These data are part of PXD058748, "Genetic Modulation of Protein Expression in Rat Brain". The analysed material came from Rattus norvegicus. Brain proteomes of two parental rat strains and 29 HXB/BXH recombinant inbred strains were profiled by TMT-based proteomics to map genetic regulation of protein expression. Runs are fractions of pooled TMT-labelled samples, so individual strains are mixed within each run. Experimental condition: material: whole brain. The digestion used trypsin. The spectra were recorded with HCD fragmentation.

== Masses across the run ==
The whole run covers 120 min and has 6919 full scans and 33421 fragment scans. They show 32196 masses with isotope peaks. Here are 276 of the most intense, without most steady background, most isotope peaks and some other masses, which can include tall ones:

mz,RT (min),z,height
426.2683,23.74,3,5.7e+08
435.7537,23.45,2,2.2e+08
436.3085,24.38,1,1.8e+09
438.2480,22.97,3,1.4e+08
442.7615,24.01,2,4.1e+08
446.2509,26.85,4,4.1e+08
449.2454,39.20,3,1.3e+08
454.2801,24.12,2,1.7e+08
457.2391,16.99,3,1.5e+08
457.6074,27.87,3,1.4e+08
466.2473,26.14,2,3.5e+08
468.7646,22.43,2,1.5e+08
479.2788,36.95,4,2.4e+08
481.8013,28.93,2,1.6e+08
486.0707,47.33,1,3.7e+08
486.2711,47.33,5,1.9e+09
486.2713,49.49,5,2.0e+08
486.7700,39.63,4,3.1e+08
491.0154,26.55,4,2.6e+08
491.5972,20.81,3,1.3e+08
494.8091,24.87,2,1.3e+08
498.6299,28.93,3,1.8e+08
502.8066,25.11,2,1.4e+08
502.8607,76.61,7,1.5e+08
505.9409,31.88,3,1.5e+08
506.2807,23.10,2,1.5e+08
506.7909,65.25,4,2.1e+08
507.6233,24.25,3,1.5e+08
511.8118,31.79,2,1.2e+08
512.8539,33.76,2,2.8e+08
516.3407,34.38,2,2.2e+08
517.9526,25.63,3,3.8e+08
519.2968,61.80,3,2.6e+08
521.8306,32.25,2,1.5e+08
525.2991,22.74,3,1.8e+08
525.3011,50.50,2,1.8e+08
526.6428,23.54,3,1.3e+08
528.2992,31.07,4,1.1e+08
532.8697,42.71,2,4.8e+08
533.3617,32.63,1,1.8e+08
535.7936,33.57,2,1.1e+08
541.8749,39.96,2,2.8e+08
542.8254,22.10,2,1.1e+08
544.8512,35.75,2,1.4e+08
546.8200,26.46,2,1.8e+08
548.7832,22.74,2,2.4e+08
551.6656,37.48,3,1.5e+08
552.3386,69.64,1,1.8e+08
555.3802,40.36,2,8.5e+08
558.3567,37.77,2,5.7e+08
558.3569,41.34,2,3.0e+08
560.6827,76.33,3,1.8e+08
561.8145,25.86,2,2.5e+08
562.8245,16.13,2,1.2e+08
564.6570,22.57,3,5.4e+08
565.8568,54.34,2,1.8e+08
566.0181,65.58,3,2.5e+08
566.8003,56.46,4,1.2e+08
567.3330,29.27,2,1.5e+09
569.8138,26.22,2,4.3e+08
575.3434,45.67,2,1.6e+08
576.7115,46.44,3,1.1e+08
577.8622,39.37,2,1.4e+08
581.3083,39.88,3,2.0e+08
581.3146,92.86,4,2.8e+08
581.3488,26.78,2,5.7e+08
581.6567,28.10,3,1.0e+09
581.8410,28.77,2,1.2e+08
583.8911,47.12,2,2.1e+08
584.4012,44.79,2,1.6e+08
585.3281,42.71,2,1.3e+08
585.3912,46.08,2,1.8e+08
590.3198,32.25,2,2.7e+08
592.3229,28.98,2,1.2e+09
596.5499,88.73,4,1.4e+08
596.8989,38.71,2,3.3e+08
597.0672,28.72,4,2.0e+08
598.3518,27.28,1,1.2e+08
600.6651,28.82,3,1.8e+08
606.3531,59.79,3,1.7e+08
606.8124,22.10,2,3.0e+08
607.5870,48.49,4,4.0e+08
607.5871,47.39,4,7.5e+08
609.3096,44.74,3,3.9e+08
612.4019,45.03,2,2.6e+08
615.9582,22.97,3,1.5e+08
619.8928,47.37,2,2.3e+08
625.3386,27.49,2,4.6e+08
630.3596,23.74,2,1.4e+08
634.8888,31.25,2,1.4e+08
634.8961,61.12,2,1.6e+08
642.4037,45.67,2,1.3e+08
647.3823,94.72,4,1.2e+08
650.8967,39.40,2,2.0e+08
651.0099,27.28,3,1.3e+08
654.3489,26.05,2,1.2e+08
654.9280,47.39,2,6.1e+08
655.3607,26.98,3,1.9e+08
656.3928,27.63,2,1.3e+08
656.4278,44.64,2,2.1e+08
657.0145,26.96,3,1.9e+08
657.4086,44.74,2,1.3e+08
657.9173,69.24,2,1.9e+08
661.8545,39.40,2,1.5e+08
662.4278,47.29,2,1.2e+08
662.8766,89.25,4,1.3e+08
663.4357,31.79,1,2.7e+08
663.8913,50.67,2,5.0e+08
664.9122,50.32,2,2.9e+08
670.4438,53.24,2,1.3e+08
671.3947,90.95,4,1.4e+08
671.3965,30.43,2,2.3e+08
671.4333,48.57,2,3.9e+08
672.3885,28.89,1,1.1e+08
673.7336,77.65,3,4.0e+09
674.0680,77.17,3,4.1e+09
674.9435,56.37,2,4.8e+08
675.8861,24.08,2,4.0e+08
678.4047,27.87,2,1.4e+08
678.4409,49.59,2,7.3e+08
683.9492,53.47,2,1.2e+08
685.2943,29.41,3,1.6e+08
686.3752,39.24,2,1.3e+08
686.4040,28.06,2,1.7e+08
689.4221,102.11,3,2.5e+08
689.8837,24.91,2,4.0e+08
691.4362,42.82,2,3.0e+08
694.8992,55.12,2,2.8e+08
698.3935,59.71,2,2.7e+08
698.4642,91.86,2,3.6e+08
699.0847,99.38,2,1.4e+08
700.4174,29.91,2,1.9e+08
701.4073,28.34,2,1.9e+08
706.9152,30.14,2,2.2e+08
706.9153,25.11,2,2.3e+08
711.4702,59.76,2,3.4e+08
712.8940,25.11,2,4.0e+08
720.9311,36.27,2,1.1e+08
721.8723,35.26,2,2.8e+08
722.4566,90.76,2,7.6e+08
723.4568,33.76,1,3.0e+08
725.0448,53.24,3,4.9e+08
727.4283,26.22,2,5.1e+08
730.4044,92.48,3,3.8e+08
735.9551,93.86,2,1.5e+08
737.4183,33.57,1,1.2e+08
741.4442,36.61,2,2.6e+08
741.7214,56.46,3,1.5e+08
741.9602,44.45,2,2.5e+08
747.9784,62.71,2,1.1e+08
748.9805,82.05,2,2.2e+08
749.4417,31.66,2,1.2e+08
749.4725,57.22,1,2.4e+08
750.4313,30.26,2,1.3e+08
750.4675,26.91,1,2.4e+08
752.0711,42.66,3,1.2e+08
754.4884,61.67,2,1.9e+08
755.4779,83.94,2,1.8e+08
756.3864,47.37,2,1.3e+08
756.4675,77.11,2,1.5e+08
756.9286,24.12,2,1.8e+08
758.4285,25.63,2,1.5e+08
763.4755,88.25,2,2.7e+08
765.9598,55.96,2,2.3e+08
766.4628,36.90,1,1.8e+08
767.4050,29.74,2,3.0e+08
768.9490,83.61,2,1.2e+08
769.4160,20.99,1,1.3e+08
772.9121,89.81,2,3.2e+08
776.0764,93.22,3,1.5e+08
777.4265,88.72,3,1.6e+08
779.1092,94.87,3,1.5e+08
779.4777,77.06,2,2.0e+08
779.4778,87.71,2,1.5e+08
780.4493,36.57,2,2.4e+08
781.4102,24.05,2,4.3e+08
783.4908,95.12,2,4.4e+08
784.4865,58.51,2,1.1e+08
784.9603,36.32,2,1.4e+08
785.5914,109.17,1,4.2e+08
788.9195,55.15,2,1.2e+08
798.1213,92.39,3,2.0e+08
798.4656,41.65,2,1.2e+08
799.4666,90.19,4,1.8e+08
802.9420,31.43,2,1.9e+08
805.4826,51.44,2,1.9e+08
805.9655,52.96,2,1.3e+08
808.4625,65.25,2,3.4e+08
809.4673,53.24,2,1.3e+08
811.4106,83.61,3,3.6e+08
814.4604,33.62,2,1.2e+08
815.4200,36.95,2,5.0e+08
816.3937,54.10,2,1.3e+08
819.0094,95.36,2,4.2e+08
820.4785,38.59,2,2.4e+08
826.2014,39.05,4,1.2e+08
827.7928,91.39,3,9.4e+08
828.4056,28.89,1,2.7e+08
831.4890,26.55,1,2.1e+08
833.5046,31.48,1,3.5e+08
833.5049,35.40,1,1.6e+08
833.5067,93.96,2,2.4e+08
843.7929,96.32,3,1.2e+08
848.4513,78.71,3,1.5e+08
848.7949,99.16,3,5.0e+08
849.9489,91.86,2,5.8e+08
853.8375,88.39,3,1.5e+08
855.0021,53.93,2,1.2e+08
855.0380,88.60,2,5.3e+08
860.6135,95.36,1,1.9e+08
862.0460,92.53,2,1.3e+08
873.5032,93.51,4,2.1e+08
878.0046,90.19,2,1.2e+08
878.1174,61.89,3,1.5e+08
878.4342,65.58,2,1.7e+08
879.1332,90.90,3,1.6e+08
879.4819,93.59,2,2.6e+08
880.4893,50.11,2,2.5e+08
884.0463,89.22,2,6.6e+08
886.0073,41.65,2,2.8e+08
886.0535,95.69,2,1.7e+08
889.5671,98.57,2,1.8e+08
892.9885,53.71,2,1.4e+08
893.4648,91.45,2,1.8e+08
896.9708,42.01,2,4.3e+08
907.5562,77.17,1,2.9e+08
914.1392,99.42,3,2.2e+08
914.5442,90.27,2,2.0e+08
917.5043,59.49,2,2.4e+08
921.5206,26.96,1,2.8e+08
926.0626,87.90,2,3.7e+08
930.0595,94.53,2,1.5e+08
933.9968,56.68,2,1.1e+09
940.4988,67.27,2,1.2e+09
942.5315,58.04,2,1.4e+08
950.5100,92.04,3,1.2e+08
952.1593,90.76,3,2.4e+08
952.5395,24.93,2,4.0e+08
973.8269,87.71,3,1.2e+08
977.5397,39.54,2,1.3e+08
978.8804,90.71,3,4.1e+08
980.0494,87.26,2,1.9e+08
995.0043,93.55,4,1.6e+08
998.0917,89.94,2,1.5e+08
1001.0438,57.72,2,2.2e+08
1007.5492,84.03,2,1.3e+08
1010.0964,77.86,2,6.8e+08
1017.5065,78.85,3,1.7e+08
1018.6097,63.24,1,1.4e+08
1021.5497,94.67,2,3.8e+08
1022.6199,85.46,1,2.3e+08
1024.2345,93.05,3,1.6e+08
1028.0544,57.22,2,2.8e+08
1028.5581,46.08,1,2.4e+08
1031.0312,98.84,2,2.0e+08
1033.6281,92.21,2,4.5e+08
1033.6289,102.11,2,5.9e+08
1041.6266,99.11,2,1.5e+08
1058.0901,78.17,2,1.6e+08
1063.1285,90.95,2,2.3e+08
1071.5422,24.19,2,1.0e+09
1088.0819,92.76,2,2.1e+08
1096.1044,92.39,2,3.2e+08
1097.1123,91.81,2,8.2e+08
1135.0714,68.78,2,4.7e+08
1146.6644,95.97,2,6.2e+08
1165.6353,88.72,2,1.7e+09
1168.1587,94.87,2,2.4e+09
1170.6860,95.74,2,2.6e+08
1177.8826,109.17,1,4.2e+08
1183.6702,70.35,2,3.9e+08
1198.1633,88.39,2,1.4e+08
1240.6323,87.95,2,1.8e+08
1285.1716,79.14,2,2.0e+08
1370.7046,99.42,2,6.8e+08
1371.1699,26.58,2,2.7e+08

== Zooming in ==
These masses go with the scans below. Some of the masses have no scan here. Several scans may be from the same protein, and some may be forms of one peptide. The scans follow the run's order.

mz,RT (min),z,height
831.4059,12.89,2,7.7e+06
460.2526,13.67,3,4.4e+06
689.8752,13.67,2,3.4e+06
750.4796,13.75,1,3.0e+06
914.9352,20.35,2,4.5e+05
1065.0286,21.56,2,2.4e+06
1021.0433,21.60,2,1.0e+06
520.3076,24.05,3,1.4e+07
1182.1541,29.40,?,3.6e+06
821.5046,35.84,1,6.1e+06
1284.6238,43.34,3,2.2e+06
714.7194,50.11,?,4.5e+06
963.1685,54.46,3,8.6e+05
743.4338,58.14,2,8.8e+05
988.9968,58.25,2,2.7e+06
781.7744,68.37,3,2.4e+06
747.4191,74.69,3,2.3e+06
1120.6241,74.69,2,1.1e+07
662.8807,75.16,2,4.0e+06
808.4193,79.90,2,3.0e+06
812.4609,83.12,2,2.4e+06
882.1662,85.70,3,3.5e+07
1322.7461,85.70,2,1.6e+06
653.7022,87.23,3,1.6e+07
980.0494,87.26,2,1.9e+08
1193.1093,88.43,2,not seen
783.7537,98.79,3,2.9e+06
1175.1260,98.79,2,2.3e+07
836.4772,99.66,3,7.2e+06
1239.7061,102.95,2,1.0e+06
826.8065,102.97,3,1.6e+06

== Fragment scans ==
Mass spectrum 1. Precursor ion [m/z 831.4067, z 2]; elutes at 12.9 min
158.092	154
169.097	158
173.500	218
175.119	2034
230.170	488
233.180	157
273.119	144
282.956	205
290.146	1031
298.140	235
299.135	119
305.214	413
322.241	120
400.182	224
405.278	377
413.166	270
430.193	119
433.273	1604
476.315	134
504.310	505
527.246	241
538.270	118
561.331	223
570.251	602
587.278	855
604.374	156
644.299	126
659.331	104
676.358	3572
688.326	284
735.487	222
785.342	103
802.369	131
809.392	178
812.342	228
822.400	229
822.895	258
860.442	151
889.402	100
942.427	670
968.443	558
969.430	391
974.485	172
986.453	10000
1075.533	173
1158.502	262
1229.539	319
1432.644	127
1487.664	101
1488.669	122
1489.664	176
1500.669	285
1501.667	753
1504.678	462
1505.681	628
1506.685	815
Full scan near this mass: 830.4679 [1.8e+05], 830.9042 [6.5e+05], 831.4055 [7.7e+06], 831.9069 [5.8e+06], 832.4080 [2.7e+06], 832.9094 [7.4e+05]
Leading candidate: (+304.21)-QAGDPSNTPAEDR (0.99)
From: Syntaphilin (Snph, B5DF41)
Fragment matches:
158.092	y1-NH3
169.097	int. PA
175.119	y1
273.119	y2-NH3
290.146	y2
298.140	int. PAE
299.135	int. PSN
305.214	intact tag
400.182	int. PSNT
405.278	a1
413.166	int. PAED
433.273	b1
476.315	a2
504.310	b2
561.331	b3
570.251	y5-NH3
587.278	y5
659.331	b4-NH3
676.358	b4
688.326	y6
785.342	y7-NH3
802.369	y7
822.400	parent-H2O++
822.895	parent-NH3++
860.442	b6
889.402	y8
968.443	y9-H2O
969.430	y9-NH3
974.485	b7
986.453	y9
1075.533	b8
1158.502	y11
1229.539	y12

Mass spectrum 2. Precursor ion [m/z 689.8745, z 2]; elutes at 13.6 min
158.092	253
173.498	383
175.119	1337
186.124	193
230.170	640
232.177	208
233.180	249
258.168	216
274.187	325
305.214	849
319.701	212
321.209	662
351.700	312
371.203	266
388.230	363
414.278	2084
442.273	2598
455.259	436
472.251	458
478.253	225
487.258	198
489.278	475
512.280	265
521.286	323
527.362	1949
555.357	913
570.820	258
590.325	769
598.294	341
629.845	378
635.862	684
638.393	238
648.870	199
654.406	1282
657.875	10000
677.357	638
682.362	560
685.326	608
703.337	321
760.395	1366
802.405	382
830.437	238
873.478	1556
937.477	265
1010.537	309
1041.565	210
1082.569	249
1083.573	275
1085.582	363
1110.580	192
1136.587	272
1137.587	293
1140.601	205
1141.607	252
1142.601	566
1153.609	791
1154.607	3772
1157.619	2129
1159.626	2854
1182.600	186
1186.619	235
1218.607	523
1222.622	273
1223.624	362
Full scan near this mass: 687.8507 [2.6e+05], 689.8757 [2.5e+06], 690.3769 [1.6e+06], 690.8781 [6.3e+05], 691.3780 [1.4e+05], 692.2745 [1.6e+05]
Leading candidate: (+304.21)-HIM(+15.99)STTNVR (0.99)
From: Vesicular glutamate transporter 1 (Slc17a7, Q62634)
Fragment matches:
158.092	y1-NH3
175.119	y1
274.187	y2
305.214	intact tag
371.203	y3-NH3
388.230	y3
414.278	a1
442.273	b1
472.251	y4-NH3
487.258	b6-H2O++
489.278	y4
527.362	a2
555.357	b2
590.325	y5
638.393	b3-CH4SO
657.875	parent-CH4SO++
677.357	y6
760.395	y7-CH4SO
873.478	y8-CH4SO
937.477	y8
1041.565	b7-CH4SO
1186.619	b8-H2O

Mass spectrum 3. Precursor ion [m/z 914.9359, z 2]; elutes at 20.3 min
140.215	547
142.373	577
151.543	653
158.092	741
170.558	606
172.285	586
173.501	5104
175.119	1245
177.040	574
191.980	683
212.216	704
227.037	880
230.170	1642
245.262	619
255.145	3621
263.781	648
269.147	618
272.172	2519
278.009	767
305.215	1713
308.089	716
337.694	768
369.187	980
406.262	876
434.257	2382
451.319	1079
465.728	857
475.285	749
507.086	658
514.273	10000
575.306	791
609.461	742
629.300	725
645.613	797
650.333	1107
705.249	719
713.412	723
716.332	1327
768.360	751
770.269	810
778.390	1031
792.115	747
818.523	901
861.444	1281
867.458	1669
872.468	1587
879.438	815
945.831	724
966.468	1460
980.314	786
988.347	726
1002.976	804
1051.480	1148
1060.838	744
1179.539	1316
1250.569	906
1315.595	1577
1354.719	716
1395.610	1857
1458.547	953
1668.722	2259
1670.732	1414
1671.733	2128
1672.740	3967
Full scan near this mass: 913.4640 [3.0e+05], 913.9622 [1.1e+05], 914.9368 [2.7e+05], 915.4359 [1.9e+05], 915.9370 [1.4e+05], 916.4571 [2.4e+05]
Leading candidate: (+304.21)-ESEQTSFSDQNPR (0.99)
From: Rho guanine nucleotide exchange factor 33 (Arhgef33, A0ABK0L5X8)
Fragment matches:
158.092	y1-NH3
175.119	y1
255.145	y2-NH3
272.172	y2
305.215	intact tag
369.187	y3-NH3
406.262	a1
434.257	b1
514.273	y4
629.300	y5
650.333	b3
716.332	y6
778.390	b4
879.438	b5
966.468	b6
1051.480	y9
1179.539	y10
1315.595	b9
1395.610	y12

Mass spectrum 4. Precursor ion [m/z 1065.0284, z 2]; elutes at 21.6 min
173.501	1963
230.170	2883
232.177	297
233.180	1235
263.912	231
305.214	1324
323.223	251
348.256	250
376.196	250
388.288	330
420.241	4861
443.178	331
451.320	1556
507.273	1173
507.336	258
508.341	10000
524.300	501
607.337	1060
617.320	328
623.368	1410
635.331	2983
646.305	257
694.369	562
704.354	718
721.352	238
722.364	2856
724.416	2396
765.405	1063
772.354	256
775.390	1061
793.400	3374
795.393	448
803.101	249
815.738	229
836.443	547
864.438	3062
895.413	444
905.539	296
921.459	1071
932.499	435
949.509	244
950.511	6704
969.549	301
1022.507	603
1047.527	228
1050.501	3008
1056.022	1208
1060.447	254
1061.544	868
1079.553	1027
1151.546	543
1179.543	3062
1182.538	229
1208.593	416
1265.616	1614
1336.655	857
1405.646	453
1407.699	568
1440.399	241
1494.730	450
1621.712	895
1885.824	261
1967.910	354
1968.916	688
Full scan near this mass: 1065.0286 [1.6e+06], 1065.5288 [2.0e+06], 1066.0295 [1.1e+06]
Leading candidate: (+304.21)-DSQSAAGEEPETDGK(+304.21) (0.99)
From: Protein PRRC2A (Prrc2a, Q6MG48)
Fragment matches:
305.214	intact tag
420.241	b1
443.178	int. PETD
451.320	y1
507.273	b2
508.341	y2
607.337	a3
617.320	b3-H2O
623.368	y3
635.331	b3
694.369	a4
704.354	y11++
722.364	b4
724.416	y4
765.405	a5
775.390	b5-H2O
793.400	b5
836.443	a6
864.438	b6
921.459	b7
932.499	y6-H2O
950.511	y6
1022.507	a8
1050.501	b8
1056.022	parent-H2O++
1061.544	y7-H2O
1079.553	y7
1151.546	a9
1179.543	b9
1208.593	y8
1265.616	y9
1336.655	y10
1405.646	b11
1407.699	y11
1494.730	y12
1621.712	b13

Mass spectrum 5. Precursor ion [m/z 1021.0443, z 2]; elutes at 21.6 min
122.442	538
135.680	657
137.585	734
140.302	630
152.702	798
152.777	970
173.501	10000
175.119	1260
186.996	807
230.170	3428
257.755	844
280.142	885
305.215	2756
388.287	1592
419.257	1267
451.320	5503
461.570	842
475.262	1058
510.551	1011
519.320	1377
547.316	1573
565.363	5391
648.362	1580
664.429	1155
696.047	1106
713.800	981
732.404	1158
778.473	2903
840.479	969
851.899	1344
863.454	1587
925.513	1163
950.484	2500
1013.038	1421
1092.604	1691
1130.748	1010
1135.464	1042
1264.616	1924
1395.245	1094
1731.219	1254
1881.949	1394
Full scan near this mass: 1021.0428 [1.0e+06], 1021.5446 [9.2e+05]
Leading candidate: (+304.21)-NQTTNSPTDNVNK(+304.21) (0.99)
From: TRPM8 channel-associated factor 1 (Tcaf1, D3Z8A4)
Fragment matches:
305.215	intact tag
419.257	b1
451.320	y1
519.320	a2
547.316	b2
565.363	y2
648.362	b3
664.429	y3
778.473	y4
863.454	b5
950.484	b6

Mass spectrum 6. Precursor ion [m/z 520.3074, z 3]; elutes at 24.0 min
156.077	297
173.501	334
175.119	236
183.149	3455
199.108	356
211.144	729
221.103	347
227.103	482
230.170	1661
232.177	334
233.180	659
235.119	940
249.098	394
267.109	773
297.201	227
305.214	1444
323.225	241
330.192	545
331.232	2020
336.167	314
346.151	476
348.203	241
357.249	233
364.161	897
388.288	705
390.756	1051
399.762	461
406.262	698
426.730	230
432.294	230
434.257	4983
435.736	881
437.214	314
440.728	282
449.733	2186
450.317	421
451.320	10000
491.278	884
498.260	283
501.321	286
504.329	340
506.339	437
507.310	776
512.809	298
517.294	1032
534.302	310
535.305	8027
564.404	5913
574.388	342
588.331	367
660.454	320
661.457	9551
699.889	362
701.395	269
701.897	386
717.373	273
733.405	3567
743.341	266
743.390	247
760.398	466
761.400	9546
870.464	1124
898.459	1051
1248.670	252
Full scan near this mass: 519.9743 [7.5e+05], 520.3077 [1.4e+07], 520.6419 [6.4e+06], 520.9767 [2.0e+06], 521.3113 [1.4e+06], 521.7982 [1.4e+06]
Leading candidate: (+304.21)-ETPEHPLK(+304.21) (0.99)
From: Cell cycle and apoptosis regulator 2 (Ccar2, F1LM55)
Fragment matches:
183.149	int. PL-CO
199.108	int. TP
211.144	int. PL
227.103	int. PE
235.119	int. HP
249.098	int. EH-H2O
267.109	int. EH
305.214	intact tag
331.232	y3++
346.151	int. PEH-H2O
348.203	int. HPL
364.161	int. PEH
399.762	y4++
406.262	a1
434.257	b1
440.728	b5-H2O++
449.733	b5++
451.320	y1
498.260	b6++
507.310	a2
512.809	y6++
517.294	b2-H2O
535.305	b2
564.404	y2
661.457	y3
733.405	a4
743.390	b4-H2O
761.400	b4
870.464	a5
898.459	b5

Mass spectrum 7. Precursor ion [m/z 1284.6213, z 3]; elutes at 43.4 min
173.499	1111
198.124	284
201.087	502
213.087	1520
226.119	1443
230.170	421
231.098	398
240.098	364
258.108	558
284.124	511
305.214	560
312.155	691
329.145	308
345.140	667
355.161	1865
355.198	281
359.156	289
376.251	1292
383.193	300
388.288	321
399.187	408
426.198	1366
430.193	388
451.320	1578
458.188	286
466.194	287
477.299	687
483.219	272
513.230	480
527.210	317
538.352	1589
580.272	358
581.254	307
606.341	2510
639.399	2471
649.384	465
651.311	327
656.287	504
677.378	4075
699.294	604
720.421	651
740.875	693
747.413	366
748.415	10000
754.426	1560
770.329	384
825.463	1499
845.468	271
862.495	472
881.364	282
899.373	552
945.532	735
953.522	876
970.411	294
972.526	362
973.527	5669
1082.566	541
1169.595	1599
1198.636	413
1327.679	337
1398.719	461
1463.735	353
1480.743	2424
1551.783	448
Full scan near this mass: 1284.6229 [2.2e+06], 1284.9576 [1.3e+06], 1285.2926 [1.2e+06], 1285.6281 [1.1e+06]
Leading candidate: (+304.21)-ATEAAPQPQEASGEAEATEQAPDVSEQADTSK(+304.21) (0.99)
From: Cell cycle and apoptosis regulator 2 (Ccar2, F1LM55)
Fragment matches:
198.124	int. PQ-CO
201.087	int. EA
213.087	int. PD
226.119	int. PQ
231.098	int. TE
240.098	int. QE-H2O
258.108	int. QE
284.124	int. APD
305.214	intact tag
312.155	int. PDV
329.145	int. QEA
345.140	int. SEQ
355.161	int. PQE
359.156	int. TEQ
376.251	b1
383.193	int. APDV
399.187	int. PDVS
426.198	int. PQEA
430.193	int. ATEQ
451.320	y1
477.299	b2
483.219	int. QPQE
513.230	int. PQEAS
538.352	y2
580.272	int. PQPQE
606.341	b3
639.399	y3
649.384	a4
651.311	int. PQPQEA
656.287	int. PDVSEQ
677.378	b4
720.421	a5
740.875	y11++
748.415	b5
754.426	y4
825.463	y5
845.468	b6
945.532	a7
953.522	y6
973.527	b7
1082.566	y7
1169.595	y8
1198.636	b9
1327.679	b10
1398.719	b11
1480.743	y11
1551.783	y12

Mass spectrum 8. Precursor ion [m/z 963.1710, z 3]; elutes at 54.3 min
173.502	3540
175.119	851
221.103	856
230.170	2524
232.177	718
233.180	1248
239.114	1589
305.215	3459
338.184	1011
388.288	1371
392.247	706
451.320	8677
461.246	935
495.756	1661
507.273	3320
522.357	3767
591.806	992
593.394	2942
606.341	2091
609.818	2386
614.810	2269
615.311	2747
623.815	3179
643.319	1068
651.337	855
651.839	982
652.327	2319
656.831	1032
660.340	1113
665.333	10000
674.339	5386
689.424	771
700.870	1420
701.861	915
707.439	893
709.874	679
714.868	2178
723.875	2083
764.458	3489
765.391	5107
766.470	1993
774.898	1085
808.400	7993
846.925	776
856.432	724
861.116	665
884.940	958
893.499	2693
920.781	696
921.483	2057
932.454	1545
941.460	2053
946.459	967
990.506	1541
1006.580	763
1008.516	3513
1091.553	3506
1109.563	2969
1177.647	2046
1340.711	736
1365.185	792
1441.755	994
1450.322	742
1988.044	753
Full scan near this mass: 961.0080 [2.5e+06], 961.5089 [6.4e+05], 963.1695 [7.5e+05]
Leading candidate: (+304.21)-SDVSDISTHTVTYGNIEGNAAK(+304.21) (0.99)
From: Glutamate receptor ionotropic, NMDA 2B (Grin2b, Q00960)
Fragment matches:
221.103	int. TH-H2O
239.114	int. TH
305.215	intact tag
338.184	int. HTV
392.247	b1
451.320	y1
507.273	b2
522.357	y2
593.394	y3
606.341	b3
614.810	b9-H2O++
615.311	b9-H2O++ M+1
623.815	b9++
665.333	b10-H2O++
674.339	b10++
689.424	y4-H2O
707.439	y4
714.868	b11-H2O++
723.875	b11++
764.458	y5
765.391	b12-H2O++
808.400	b5
846.925	b13-H2O++
893.499	y6
921.483	b6
932.454	b15-H2O++
941.460	b15++
990.506	b7-H2O
1006.580	y7
1008.516	b7
1091.553	b8-H2O
1109.563	b8
1177.647	y9
1340.711	y10
1441.755	y11

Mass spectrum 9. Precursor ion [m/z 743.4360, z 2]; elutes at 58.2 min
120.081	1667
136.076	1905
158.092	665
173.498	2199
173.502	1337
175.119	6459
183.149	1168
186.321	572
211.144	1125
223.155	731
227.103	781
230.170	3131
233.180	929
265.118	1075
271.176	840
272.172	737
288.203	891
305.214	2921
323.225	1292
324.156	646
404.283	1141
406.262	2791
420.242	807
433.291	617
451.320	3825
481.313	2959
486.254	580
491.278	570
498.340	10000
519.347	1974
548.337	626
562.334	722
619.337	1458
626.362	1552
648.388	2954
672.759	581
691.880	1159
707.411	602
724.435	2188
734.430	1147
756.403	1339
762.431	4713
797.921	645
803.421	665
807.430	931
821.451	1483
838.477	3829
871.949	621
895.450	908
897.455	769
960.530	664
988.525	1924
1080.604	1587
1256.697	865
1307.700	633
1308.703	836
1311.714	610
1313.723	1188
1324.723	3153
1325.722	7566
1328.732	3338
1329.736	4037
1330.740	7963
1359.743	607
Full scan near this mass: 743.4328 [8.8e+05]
Leading candidate: (+304.21)-TLENPEPLLR (0.99)
From: TRPM8 channel-associated factor 1 (Tcaf1, D3Z8A4)
Fragment matches:
158.092	y1-NH3
175.119	y1
271.176	y2-NH3
288.203	y2
305.214	intact tag
324.156	int. PEP
406.262	b1
481.313	y4-NH3
498.340	y4
519.347	b2
648.388	b3
707.411	y6-NH3
724.435	y6
734.430	parent-H2O++
762.431	b4
821.451	y7-NH3
838.477	y7
960.530	a6
988.525	b6
1080.604	y9

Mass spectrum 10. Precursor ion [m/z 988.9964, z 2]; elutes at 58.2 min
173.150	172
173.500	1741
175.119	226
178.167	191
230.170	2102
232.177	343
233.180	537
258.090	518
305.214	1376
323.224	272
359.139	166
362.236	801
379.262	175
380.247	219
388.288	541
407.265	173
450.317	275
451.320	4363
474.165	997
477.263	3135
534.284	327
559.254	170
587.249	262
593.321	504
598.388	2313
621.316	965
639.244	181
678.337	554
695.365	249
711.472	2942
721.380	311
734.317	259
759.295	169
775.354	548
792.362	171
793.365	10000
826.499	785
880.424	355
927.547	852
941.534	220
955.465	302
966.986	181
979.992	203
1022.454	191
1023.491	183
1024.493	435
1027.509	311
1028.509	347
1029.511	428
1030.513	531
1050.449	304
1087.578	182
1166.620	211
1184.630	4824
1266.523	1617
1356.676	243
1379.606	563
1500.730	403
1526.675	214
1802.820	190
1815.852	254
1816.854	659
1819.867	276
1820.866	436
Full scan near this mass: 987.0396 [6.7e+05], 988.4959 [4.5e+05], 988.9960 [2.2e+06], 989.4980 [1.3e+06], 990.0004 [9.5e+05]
Leading candidate: (+304.21)-GDGSGDPC(+57.02)TDLFK(+304.21) (0.99)
From: RCG21156 (Triap1, A6J1U8)
Fragment matches:
258.090	int. PC(+57.02)
305.214	intact tag
359.139	int. PC(+57.02)T
362.236	b1
451.320	y1
474.165	int. DPC(+57.02)T
477.263	b2
534.284	b3
587.249	int. PC(+57.02)TDL
593.321	a4
598.388	y2
621.316	b4
678.337	b5
711.472	y3
734.317	int. PC(+57.02)TDLF
775.354	b6-H2O
793.365	b6
826.499	y4
927.547	y5
979.992	parent-H2O++
1022.454	a8
1050.449	b8
1087.578	y6
1166.620	y7-H2O
1184.630	y7
1266.523	b10
1356.676	y9
1379.606	b11
1500.730	y11
1526.675	b12

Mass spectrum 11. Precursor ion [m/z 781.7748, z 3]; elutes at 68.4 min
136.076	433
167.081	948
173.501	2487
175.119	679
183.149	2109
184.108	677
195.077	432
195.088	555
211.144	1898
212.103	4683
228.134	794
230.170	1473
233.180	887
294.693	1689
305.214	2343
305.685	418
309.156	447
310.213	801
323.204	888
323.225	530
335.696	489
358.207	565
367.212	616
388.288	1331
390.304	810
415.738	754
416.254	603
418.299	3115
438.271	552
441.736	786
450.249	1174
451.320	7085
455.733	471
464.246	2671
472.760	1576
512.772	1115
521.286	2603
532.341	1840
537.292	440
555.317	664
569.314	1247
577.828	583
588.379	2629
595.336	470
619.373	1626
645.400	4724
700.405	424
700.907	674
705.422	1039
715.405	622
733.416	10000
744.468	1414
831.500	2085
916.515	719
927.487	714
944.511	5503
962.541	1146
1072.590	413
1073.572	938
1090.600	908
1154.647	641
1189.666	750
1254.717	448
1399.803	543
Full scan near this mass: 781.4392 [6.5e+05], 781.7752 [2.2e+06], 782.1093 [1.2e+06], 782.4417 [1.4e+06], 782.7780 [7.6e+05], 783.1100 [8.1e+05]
Leading candidate: (+304.21)-INSNPNPLVQMSVGHK(+304.21) (0.99)
From: Extended synaptotagmin 2 (Esyt2, A0ABK0L8J3)
Fragment matches:
183.149	int. PL-CO
184.108	int. NP-CO
195.088	int. GH
211.144	int. PL
212.103	int. NP
228.134	int. VQ
294.693	y2++
305.214	intact tag
309.156	int. PNP
310.213	int. PLV
323.204	y3++
390.304	a1
416.254	y5++
418.299	b1
438.271	int. PLVQ
451.320	y1
532.341	b2
537.292	y7-NH3++
569.314	int. PLVQM
588.379	y2
595.336	y8++
619.373	b3
645.400	y3
700.405	y10++
700.907	y10++ M+1
705.422	a4
715.405	b4-H2O
733.416	b4
744.468	y4
831.500	y5
916.515	a6
927.487	b6-NH3
944.511	b6
962.541	y6
1072.590	y7-H2O
1073.572	y7-NH3
1090.600	y7
1154.647	b8
1189.666	y8
1399.803	y10

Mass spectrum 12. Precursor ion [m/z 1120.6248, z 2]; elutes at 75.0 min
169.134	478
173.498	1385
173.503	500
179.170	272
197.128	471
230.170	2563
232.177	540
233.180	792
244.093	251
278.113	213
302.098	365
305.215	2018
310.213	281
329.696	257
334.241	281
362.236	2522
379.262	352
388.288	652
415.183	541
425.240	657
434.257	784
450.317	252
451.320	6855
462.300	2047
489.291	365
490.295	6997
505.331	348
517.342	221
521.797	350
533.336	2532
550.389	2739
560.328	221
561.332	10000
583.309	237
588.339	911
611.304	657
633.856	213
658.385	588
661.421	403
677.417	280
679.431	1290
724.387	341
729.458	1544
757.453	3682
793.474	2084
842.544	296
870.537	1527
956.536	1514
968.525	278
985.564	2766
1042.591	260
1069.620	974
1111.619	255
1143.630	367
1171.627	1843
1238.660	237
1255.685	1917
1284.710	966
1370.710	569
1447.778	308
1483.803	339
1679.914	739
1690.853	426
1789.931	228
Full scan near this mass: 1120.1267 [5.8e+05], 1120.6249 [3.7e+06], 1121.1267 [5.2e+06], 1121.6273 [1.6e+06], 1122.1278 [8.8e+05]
Leading candidate: (+304.21)-GQAPVIDGELYNEVK(+304.21) (0.99)
From: Nuclear migration protein nudC (Nudc, Q63525)
Fragment matches:
169.134	int. PV-CO
197.128	int. PV
244.093	int. NE
278.113	int. YN
302.098	int. DGE
305.215	intact tag
310.213	int. PVI
334.241	a1
362.236	b1
415.183	int. IDGE
425.240	int. PVID
451.320	y1
462.300	a2
490.295	b2
533.336	a3
550.389	y2
561.332	b3
611.304	int. PVIDGE
658.385	b4
661.421	y3-H2O
679.431	y3
729.458	a5
757.453	b5
793.474	y4
842.544	a6
870.537	b6
956.536	y5
985.564	b7
1042.591	b8
1069.620	y6
1111.619	parent-H2O++
1143.630	a9
1171.627	b9
1238.660	y8-NH3
1255.685	y8
1284.710	b10
1370.710	y9
1447.778	b11
1483.803	y10
1679.914	y12
1690.853	b13
1789.931	b14

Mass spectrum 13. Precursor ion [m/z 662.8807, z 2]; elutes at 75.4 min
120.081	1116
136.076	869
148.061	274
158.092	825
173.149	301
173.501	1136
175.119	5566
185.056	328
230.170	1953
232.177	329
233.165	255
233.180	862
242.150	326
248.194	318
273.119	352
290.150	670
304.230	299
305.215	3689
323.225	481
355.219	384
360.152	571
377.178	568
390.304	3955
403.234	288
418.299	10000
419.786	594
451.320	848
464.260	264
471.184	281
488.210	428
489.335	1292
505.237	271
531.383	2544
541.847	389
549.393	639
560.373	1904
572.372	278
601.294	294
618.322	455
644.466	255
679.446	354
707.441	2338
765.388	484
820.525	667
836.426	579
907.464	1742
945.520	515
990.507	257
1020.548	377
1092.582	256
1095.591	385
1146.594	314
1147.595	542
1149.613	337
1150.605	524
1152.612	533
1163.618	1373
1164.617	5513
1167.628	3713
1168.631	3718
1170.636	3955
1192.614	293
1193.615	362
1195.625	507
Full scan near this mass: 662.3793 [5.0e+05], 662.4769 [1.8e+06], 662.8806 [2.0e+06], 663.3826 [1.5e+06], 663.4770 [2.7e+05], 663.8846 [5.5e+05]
Leading candidate: (+304.21)-IAAFLQSDR (0.99)
From: Glutathione S-transferase Mu 5 (Gstm5, Q9Z1B2)
Fragment matches:
120.081	imm. F
158.092	y1-NH3
175.119	y1
242.150	int. LQ
273.119	y2-NH3
290.150	y2
305.215	intact tag
360.152	y3-NH3
377.178	y3
390.304	a1
403.234	int. AAFL
418.299	b1
488.210	y4-NH3
489.335	b2
505.237	y4
560.373	b3
601.294	y5-NH3
618.322	y5
679.446	a4
707.441	b4
765.388	y6
820.525	b5
836.426	y7
907.464	y8

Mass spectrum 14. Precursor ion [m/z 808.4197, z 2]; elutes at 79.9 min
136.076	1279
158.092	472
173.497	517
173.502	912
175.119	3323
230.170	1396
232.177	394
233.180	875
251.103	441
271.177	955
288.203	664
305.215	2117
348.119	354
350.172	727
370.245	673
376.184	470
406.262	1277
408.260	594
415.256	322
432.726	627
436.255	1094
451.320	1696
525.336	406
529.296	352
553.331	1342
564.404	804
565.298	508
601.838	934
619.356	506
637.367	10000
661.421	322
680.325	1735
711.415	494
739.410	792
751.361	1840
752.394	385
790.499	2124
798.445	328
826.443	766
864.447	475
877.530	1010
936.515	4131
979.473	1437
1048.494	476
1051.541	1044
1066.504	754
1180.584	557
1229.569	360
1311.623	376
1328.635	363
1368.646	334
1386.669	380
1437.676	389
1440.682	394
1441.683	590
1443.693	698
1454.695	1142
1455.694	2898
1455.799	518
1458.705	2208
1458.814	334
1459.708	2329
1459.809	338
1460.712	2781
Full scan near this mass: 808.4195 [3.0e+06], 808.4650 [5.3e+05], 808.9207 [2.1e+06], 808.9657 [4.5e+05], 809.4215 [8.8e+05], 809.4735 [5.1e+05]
Leading candidate: (+304.21)-MEDALDSYVIR (0.99)
From: Propionyl-CoA carboxylase alpha chain, mitochondrial (Pcca, A0A8I6A8G9)
Fragment matches:
136.076	imm. Y
158.092	y1-NH3
175.119	y1
251.103	int. SY
271.177	y2-NH3
288.203	y2
305.215	intact tag
350.172	int. SYV
370.245	y3-NH3
408.260	a1
436.255	b1
565.298	b2
619.356	y5-H2O
637.367	y5
680.325	b3
751.361	b4
752.394	y6
864.447	b5
936.515	y8
979.473	b6
1048.494	b7-H2O
1051.541	y9
1066.504	b7
1180.584	y10
1229.569	b8
1328.635	b9
Another precursor seems to contribute: (+304.21)-TFWSPELK(+304.21) [z=2] - y1 451.320, b2 553.331, y2 564.404, b3 739.410, y4 790.499, b4 826.443, y5 877.530

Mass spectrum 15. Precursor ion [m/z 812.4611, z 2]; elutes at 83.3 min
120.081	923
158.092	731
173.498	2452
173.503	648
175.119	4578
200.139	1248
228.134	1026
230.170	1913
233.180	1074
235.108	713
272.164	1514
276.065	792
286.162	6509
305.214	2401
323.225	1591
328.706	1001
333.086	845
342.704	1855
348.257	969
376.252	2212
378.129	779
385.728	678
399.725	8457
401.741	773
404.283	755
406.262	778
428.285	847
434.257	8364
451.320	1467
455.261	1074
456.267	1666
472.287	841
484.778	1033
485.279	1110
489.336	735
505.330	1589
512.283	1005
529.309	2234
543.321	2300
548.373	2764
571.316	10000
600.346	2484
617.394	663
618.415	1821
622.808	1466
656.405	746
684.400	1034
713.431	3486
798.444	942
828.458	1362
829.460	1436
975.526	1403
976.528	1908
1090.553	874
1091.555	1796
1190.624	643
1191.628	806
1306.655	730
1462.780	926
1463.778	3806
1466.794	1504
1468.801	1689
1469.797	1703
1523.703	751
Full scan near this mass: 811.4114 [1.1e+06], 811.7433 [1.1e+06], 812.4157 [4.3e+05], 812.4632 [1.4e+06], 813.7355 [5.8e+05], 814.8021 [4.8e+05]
Leading candidate: (+304.21)-ALQNAVSTFVNR (0.90)
From: Hepatocyte growth factor-regulated tyrosine kinase substrate (Hgs, Q9JJ50)
Fragment matches:
120.081	imm. F
158.092	y1-NH3
175.119	y1
305.214	intact tag
348.257	a1
376.252	b1
489.336	b2
617.394	b3
713.431	b4-H2O
Another precursor seems to contribute: (+304.21)-EHINLGC(+57.02)DVDFDIAGPSIR [z=3] - y4 472.287, y5 529.309, b2 571.316, y6 600.346, b3 684.400, b4 798.444, y8 828.458, y9 975.526, y10 1090.553

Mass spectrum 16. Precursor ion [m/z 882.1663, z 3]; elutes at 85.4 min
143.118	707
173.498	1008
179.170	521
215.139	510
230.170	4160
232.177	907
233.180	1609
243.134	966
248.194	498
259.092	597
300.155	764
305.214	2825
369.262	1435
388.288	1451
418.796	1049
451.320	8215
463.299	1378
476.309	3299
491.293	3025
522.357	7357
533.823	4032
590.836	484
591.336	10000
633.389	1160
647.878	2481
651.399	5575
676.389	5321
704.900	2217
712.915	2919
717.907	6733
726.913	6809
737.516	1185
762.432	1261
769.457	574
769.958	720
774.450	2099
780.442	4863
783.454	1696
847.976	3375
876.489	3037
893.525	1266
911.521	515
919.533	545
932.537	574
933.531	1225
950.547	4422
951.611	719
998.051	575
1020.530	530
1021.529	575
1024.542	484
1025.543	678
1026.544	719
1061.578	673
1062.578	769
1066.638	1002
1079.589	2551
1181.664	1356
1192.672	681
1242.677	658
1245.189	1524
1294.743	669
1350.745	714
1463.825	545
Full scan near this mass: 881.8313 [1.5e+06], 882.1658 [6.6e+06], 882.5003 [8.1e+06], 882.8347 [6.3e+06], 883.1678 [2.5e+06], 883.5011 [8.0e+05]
Leading candidate: (+304.21)-K(+304.21)VDDDLGTIEGLEEAK(+304.21) (0.99)
From: Myosin-10 (Myh10, Q9JLT0)
Fragment matches:
215.139	int. TI
243.134	int. IE
259.092	int. EE
300.155	int. IEG
305.214	intact tag
369.262	b1++
418.796	b2++
451.320	y1
476.309	b3++
522.357	y2
533.823	b4++
591.336	b5++
633.389	y3-H2O
647.878	b6++
651.399	y3
676.389	b7++
717.907	b8-H2O++
726.913	b8++
737.516	b1
762.432	y4-H2O
774.450	b9-H2O++
780.442	y4
783.454	b9++
847.976	b10++
876.489	b11++
893.525	y5
932.537	y6-H2O
950.547	y6
951.611	b3
1061.578	y7-H2O
1062.578	y7-H2O M+1
1066.638	b4
1079.589	y7
1181.664	b5
1192.672	y8
1294.743	b6
1350.745	y10
1463.825	y11

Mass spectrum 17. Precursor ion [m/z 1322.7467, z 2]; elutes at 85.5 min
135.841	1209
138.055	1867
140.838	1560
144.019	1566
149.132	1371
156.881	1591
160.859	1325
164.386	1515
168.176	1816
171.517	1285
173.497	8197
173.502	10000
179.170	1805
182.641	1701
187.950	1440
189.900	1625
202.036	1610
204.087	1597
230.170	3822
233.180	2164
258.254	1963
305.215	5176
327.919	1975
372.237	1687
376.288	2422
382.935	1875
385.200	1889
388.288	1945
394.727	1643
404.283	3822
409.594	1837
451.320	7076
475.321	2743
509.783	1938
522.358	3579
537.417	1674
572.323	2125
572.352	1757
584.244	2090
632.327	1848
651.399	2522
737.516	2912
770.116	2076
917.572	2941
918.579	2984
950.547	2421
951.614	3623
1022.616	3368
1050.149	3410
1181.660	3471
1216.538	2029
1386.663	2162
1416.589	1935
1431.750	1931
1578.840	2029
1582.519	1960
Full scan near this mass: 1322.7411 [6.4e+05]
The same neutral mass as scan 16, in a different charge state and at about the same time. Shared peaks include that scan's b1, b3, b5, y1, y2, y3 and y6.
Leading candidate: (+304.21)-K(+304.21)VDDDLGTIEGLEEAK(+304.21) (0.99)
From: Myosin-10 (Myh10, Q9JLT0)
Fragment matches:
305.215	intact tag
451.320	y1
522.358	y2
651.399	y3
737.516	b1
950.547	y6
951.614	b3
1181.660	b5
1578.840	y12

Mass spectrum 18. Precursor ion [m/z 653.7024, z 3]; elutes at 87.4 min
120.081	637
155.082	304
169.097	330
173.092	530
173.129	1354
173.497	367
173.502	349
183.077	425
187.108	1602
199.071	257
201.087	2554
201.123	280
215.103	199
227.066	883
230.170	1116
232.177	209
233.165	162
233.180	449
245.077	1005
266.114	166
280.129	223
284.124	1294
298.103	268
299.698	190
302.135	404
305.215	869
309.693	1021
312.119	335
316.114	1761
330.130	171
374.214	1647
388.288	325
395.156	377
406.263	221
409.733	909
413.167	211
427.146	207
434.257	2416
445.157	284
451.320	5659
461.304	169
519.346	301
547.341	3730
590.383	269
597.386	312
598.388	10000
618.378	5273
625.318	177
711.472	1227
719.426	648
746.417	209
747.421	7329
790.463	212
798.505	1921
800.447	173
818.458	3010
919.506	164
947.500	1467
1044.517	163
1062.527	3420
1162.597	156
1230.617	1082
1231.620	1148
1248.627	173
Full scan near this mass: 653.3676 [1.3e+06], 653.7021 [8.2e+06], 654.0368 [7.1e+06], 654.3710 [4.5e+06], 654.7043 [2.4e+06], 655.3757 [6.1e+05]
Leading candidate: (+304.21)-ELAEAEDVSIFK(+304.21) (0.99)
From: ATP synthase F(0) complex subunit e, mitochondrial (Atp5me, P29419)
Fragment matches:
120.081	imm. F
169.097	int. VS-H2O
173.092	int. AE-CO
173.129	int. SI-CO
183.077	int. AE-H2O
187.108	int. VS
201.087	int. AE
201.123	int. SI
215.103	int. DV
227.066	int. ED-H2O
245.077	int. ED
284.124	int. DVS-H2O
298.103	int. AED-H2O
299.698	y2++
302.135	int. DVS
305.215	intact tag
312.119	int. EAE-H2O
316.114	int. AED
330.130	int. EAE
406.263	a1
434.257	b1
445.157	int. EAED
451.320	y1
519.346	a2
547.341	b2
590.383	a3
598.388	y2
618.378	b3
711.472	y3
719.426	a4
747.421	b4
790.463	a5
798.505	y4
800.447	b5-H2O
818.458	b5
919.506	a6
947.500	b6
1044.517	b7-H2O
1062.527	b7
1230.617	b9-H2O
1231.620	b9-H2O M+1
1248.627	b9

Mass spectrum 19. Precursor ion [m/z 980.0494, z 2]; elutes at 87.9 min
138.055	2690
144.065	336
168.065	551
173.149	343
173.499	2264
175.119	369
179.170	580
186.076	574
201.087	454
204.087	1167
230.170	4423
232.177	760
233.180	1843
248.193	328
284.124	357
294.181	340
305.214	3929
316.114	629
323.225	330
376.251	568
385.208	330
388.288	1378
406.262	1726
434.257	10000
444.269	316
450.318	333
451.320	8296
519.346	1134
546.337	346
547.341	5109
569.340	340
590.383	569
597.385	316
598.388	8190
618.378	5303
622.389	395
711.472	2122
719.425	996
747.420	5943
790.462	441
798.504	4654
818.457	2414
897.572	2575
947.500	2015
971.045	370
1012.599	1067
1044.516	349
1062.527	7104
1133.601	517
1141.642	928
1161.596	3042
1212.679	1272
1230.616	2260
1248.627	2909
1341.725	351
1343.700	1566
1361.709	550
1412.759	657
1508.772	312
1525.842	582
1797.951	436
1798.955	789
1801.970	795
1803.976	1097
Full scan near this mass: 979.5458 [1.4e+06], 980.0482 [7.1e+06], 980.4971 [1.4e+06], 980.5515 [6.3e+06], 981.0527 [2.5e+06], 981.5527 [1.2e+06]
Same neutral mass as scan 18, in a different charge state and at about the same time. Shared peaks include scan 18's b5, b6, b7, b9, y1, y2, y3 and y4.
Leading candidate: (+304.21)-ELAEAEDVSIFK(+304.21) (0.99)
From: ATP synthase F(0) complex subunit e, mitochondrial (Atp5me, P29419)
Fragment matches:
201.087	int. AE
305.214	intact tag
316.114	int. AED
385.208	int. LAEA
406.262	a1
434.257	b1
451.320	y1
519.346	a2
547.341	b2
590.383	a3
598.388	y2
618.378	b3
711.472	y3
719.425	a4
747.420	b4
790.462	a5
798.504	y4
818.457	b5
897.572	y5
947.500	b6
971.045	parent-H2O++
1012.599	y6
1044.516	b7-H2O
1062.527	b7
1133.601	a8
1141.642	y7
1161.596	b8
1212.679	y8
1230.616	b9-H2O
1248.627	b9
1341.725	y9
1343.700	b10-H2O
1361.709	b10
1412.759	y10
1508.772	b11
1525.842	y11

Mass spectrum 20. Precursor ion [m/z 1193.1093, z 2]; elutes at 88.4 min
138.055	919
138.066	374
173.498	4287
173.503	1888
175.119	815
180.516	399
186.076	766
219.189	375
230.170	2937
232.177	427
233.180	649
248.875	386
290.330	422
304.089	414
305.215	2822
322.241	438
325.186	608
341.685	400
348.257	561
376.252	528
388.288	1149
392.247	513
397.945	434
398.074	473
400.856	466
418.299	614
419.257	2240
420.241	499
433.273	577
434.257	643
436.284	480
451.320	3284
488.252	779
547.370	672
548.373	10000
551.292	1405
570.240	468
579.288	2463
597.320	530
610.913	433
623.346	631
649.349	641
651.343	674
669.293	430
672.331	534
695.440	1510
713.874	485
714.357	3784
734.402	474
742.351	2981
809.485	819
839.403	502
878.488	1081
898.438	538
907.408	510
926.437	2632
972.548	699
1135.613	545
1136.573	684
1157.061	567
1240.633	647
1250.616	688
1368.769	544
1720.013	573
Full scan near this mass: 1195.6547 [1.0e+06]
Leading candidate: (+304.21)-NC(+57.02)YPSPLNYYNFPK(+304.21) (0.99)
From: Methionine aminopeptidase (Metap1, D3ZE72)
Fragment matches:
305.215	intact tag
325.186	int. PLN
419.257	b1
451.320	y1
488.252	int. PLNY
548.373	y2
551.292	a2
579.288	b2
672.331	int. PSPLNY
695.440	y3
714.357	a3
742.351	b3
809.485	y4
839.403	b4
898.438	a5
926.437	b5
972.548	y5
1135.613	y6
1136.573	b7
1250.616	b8

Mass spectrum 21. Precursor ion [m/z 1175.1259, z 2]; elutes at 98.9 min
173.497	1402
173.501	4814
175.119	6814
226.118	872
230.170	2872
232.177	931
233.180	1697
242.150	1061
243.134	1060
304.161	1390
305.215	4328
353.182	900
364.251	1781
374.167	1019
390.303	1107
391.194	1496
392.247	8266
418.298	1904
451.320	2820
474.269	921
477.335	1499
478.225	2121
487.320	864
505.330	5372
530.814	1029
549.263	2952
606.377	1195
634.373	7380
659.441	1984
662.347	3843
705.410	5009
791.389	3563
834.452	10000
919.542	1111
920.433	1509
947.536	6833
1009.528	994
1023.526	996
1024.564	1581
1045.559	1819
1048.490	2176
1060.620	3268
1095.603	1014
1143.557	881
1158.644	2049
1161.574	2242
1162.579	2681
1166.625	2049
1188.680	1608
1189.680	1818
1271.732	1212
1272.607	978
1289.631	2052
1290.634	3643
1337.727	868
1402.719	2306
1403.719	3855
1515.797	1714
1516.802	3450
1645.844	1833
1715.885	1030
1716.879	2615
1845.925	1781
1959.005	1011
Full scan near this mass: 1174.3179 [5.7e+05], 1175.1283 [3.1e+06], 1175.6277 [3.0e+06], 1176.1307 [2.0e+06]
Leading candidate: (+304.21)-SLEAEILQLQEELASSER (0.99)
From: Myosin-10 (Myh10, Q9JLT0)
Fragment matches:
175.119	y1
242.150	int. LQ
243.134	int. LE
304.161	y2
305.215	intact tag
364.251	a1
374.167	y3-NH3
391.194	y3
392.247	b1
477.335	a2
478.225	y4
487.320	b2-H2O
505.330	b2
549.263	y5
606.377	a3
634.373	b3
662.347	y6
705.410	b4
791.389	y7
834.452	b5
919.542	a6
920.433	y8
947.536	b6
1048.490	y9
1060.620	b7
1143.557	y10-H2O
1161.574	y10
1162.579	y10 M+1
1188.680	b8
1189.680	b8 M+1
1272.607	y11-NH3
1289.631	y11
1402.719	y12
1403.719	y12 M+1
1515.797	y13
1715.885	y15

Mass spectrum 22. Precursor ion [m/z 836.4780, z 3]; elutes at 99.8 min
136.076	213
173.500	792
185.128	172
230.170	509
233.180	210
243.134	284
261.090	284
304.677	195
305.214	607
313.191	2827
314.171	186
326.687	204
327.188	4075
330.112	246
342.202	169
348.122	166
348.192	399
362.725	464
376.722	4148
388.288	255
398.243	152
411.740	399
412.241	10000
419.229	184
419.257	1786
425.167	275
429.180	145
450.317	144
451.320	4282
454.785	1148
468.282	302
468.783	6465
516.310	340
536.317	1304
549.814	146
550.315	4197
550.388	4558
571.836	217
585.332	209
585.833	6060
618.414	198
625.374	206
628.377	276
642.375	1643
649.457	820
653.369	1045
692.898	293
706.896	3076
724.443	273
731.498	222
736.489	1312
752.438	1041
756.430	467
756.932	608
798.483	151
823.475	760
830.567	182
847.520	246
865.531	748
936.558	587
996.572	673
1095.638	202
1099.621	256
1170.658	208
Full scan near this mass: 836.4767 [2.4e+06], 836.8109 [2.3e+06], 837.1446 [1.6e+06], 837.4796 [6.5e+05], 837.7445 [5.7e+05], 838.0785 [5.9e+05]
Leading candidate: (+304.21)-NPHVALYALEVMESVVK(+304.21) (0.99)
From: Hepatocyte growth factor-regulated tyrosine kinase substrate (Hgs, Q9JJ50)
Fragment matches:
136.076	imm. Y
185.128	int. AL
243.134	int. LE
261.090	int. ME
305.214	intact tag
314.171	int. ALE
327.188	b3++
330.112	int. MES-H2O
342.202	int. LEV
348.122	int. MES
348.192	int. ALY
376.722	b4++
412.241	b5++
419.229	int. ALYA
419.257	b1
451.320	y1
468.783	b6++
516.310	b2
550.315	b7++
550.388	y2
585.833	b8++
625.374	a3
642.375	b9++
649.457	y3
653.369	b3
706.896	b10++
724.443	a4
736.489	y4
752.438	b4
756.430	b11++
756.932	b11++ M+1
823.475	b5
847.520	y5-H2O
865.531	y5
936.558	b6
996.572	y6
1095.638	y7
1099.621	b7
1170.658	b8

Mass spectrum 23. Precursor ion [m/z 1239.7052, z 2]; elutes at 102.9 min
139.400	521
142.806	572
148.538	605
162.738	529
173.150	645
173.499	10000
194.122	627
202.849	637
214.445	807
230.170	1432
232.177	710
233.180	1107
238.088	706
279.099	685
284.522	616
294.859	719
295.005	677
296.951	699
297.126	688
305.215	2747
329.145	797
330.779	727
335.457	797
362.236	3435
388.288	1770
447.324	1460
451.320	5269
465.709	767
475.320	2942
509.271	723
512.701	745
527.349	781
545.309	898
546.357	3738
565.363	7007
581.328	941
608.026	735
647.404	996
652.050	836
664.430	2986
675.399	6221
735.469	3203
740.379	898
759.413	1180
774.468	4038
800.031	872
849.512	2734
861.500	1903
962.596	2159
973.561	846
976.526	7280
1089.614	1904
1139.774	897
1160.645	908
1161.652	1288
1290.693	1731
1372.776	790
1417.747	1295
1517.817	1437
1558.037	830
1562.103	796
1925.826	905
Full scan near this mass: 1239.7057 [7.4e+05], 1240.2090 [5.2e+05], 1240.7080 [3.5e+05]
Leading candidate: (+304.21)-GLAEVSDIAEQVLNAVNK(+304.21) (0.99)
From: Retinoid-inducible serine carboxypeptidase (Scpep1, Q920A6)
Fragment matches:
305.215	intact tag
329.145	int. AEQ
362.236	b1
447.324	a2
451.320	y1
475.320	b2
546.357	b3
565.363	y2
647.404	y3-NH3
664.430	y3
675.399	b4
735.469	y4
774.468	b5
849.512	y5
861.500	b6
962.596	y6
976.526	b7
1089.614	b8
1160.645	b9
1161.652	b9 M+1
1372.776	y10-NH3
1417.747	b11

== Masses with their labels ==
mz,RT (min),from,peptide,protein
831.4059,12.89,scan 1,(+304.21)-QAGDPSNTPAEDR,Snph
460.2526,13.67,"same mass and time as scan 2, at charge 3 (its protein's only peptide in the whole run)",(+304.21)-HIM(+15.99)STTNVR,Slc17a7 (rests on one peptide)
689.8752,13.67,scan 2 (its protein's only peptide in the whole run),(+304.21)-HIM(+15.99)STTNVR,Slc17a7 (rests on one peptide)
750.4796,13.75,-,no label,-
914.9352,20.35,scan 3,(+304.21)-ESEQTSFSDQNPR,Arhgef33
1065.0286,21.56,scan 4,(+304.21)-DSQSAAGEEPETDGK(+304.21),Prrc2a
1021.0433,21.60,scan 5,(+304.21)-NQTTNSPTDNVNK(+304.21),Tcaf1
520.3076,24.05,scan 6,(+304.21)-ETPEHPLK(+304.21),Ccar2
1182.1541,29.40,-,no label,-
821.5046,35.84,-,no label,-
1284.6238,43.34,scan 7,(+304.21)-ATEAAPQPQEASGEAEATEQAPDVSEQADTSK(+304.21),Ccar2
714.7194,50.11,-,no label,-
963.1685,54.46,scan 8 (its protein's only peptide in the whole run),(+304.21)-SDVSDISTHTVTYGNIEGNAAK(+304.21),Grin2b (rests on one peptide)
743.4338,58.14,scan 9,(+304.21)-TLENPEPLLR,Tcaf1
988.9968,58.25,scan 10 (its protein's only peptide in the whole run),(+304.21)-GDGSGDPC(+57.02)TDLFK(+304.21),Triap1 (rests on one peptide)
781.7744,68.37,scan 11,(+304.21)-INSNPNPLVQMSVGHK(+304.21),Esyt2
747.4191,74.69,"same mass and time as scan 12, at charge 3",(+304.21)-GQAPVIDGELYNEVK(+304.21),Nudc
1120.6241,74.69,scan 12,(+304.21)-GQAPVIDGELYNEVK(+304.21),Nudc
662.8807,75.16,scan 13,(+304.21)-IAAFLQSDR,Gstm5
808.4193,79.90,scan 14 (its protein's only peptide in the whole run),(+304.21)-MEDALDSYVIR,Pcca (rests on one peptide)
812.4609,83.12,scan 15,(+304.21)-ALQNAVSTFVNR,Hgs
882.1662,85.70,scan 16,(+304.21)-K(+304.21)VDDDLGTIEGLEEAK(+304.21),Myh10
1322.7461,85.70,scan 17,(+304.21)-K(+304.21)VDDDLGTIEGLEEAK(+304.21),Myh10
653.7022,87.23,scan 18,(+304.21)-ELAEAEDVSIFK(+304.21),Atp5me
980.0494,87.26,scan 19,(+304.21)-ELAEAEDVSIFK(+304.21),Atp5me
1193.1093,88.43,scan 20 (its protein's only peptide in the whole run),(+304.21)-NC(+57.02)YPSPLNYYNFPK(+304.21),Metap1 (rests on one peptide)
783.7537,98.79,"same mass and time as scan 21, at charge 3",(+304.21)-SLEAEILQLQEELASSER,Myh10
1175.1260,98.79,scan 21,(+304.21)-SLEAEILQLQEELASSER,Myh10
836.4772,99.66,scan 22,(+304.21)-NPHVALYALEVMESVVK(+304.21),Hgs
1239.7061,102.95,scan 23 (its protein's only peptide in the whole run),(+304.21)-GLAEVSDIAEQVLNAVNK(+304.21),Scpep1 (rests on one peptide)
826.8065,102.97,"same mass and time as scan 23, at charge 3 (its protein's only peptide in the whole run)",(+304.21)-GLAEVSDIAEQVLNAVNK(+304.21),Scpep1 (rests on one peptide)

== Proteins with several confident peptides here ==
- Scans 5 and 9: 2 peptides of TRPM8 channel-associated factor 1 (Tcaf1, D3Z8A4). These scans cover residues 771-780 and 945-957 of its 1011 residues.
- Scans 6 and 7: 2 peptides of Cell cycle and apoptosis regulator 2 (Ccar2, F1LM55). These scans cover residues 337-344 and 447-478 of its 922 residues.
- Scans 15 and 22: 2 peptides of Hepatocyte growth factor-regulated tyrosine kinase substrate (Hgs, Q9JJ50). These scans cover residues 57-73 and 410-421 of its 776 residues.
- Scans 16, 17 and 21: 2 peptides of Myosin-10 (Myh10, Q9JLT0). These scans cover residues 1379-1394 and 1684-1701 of its 1976 residues.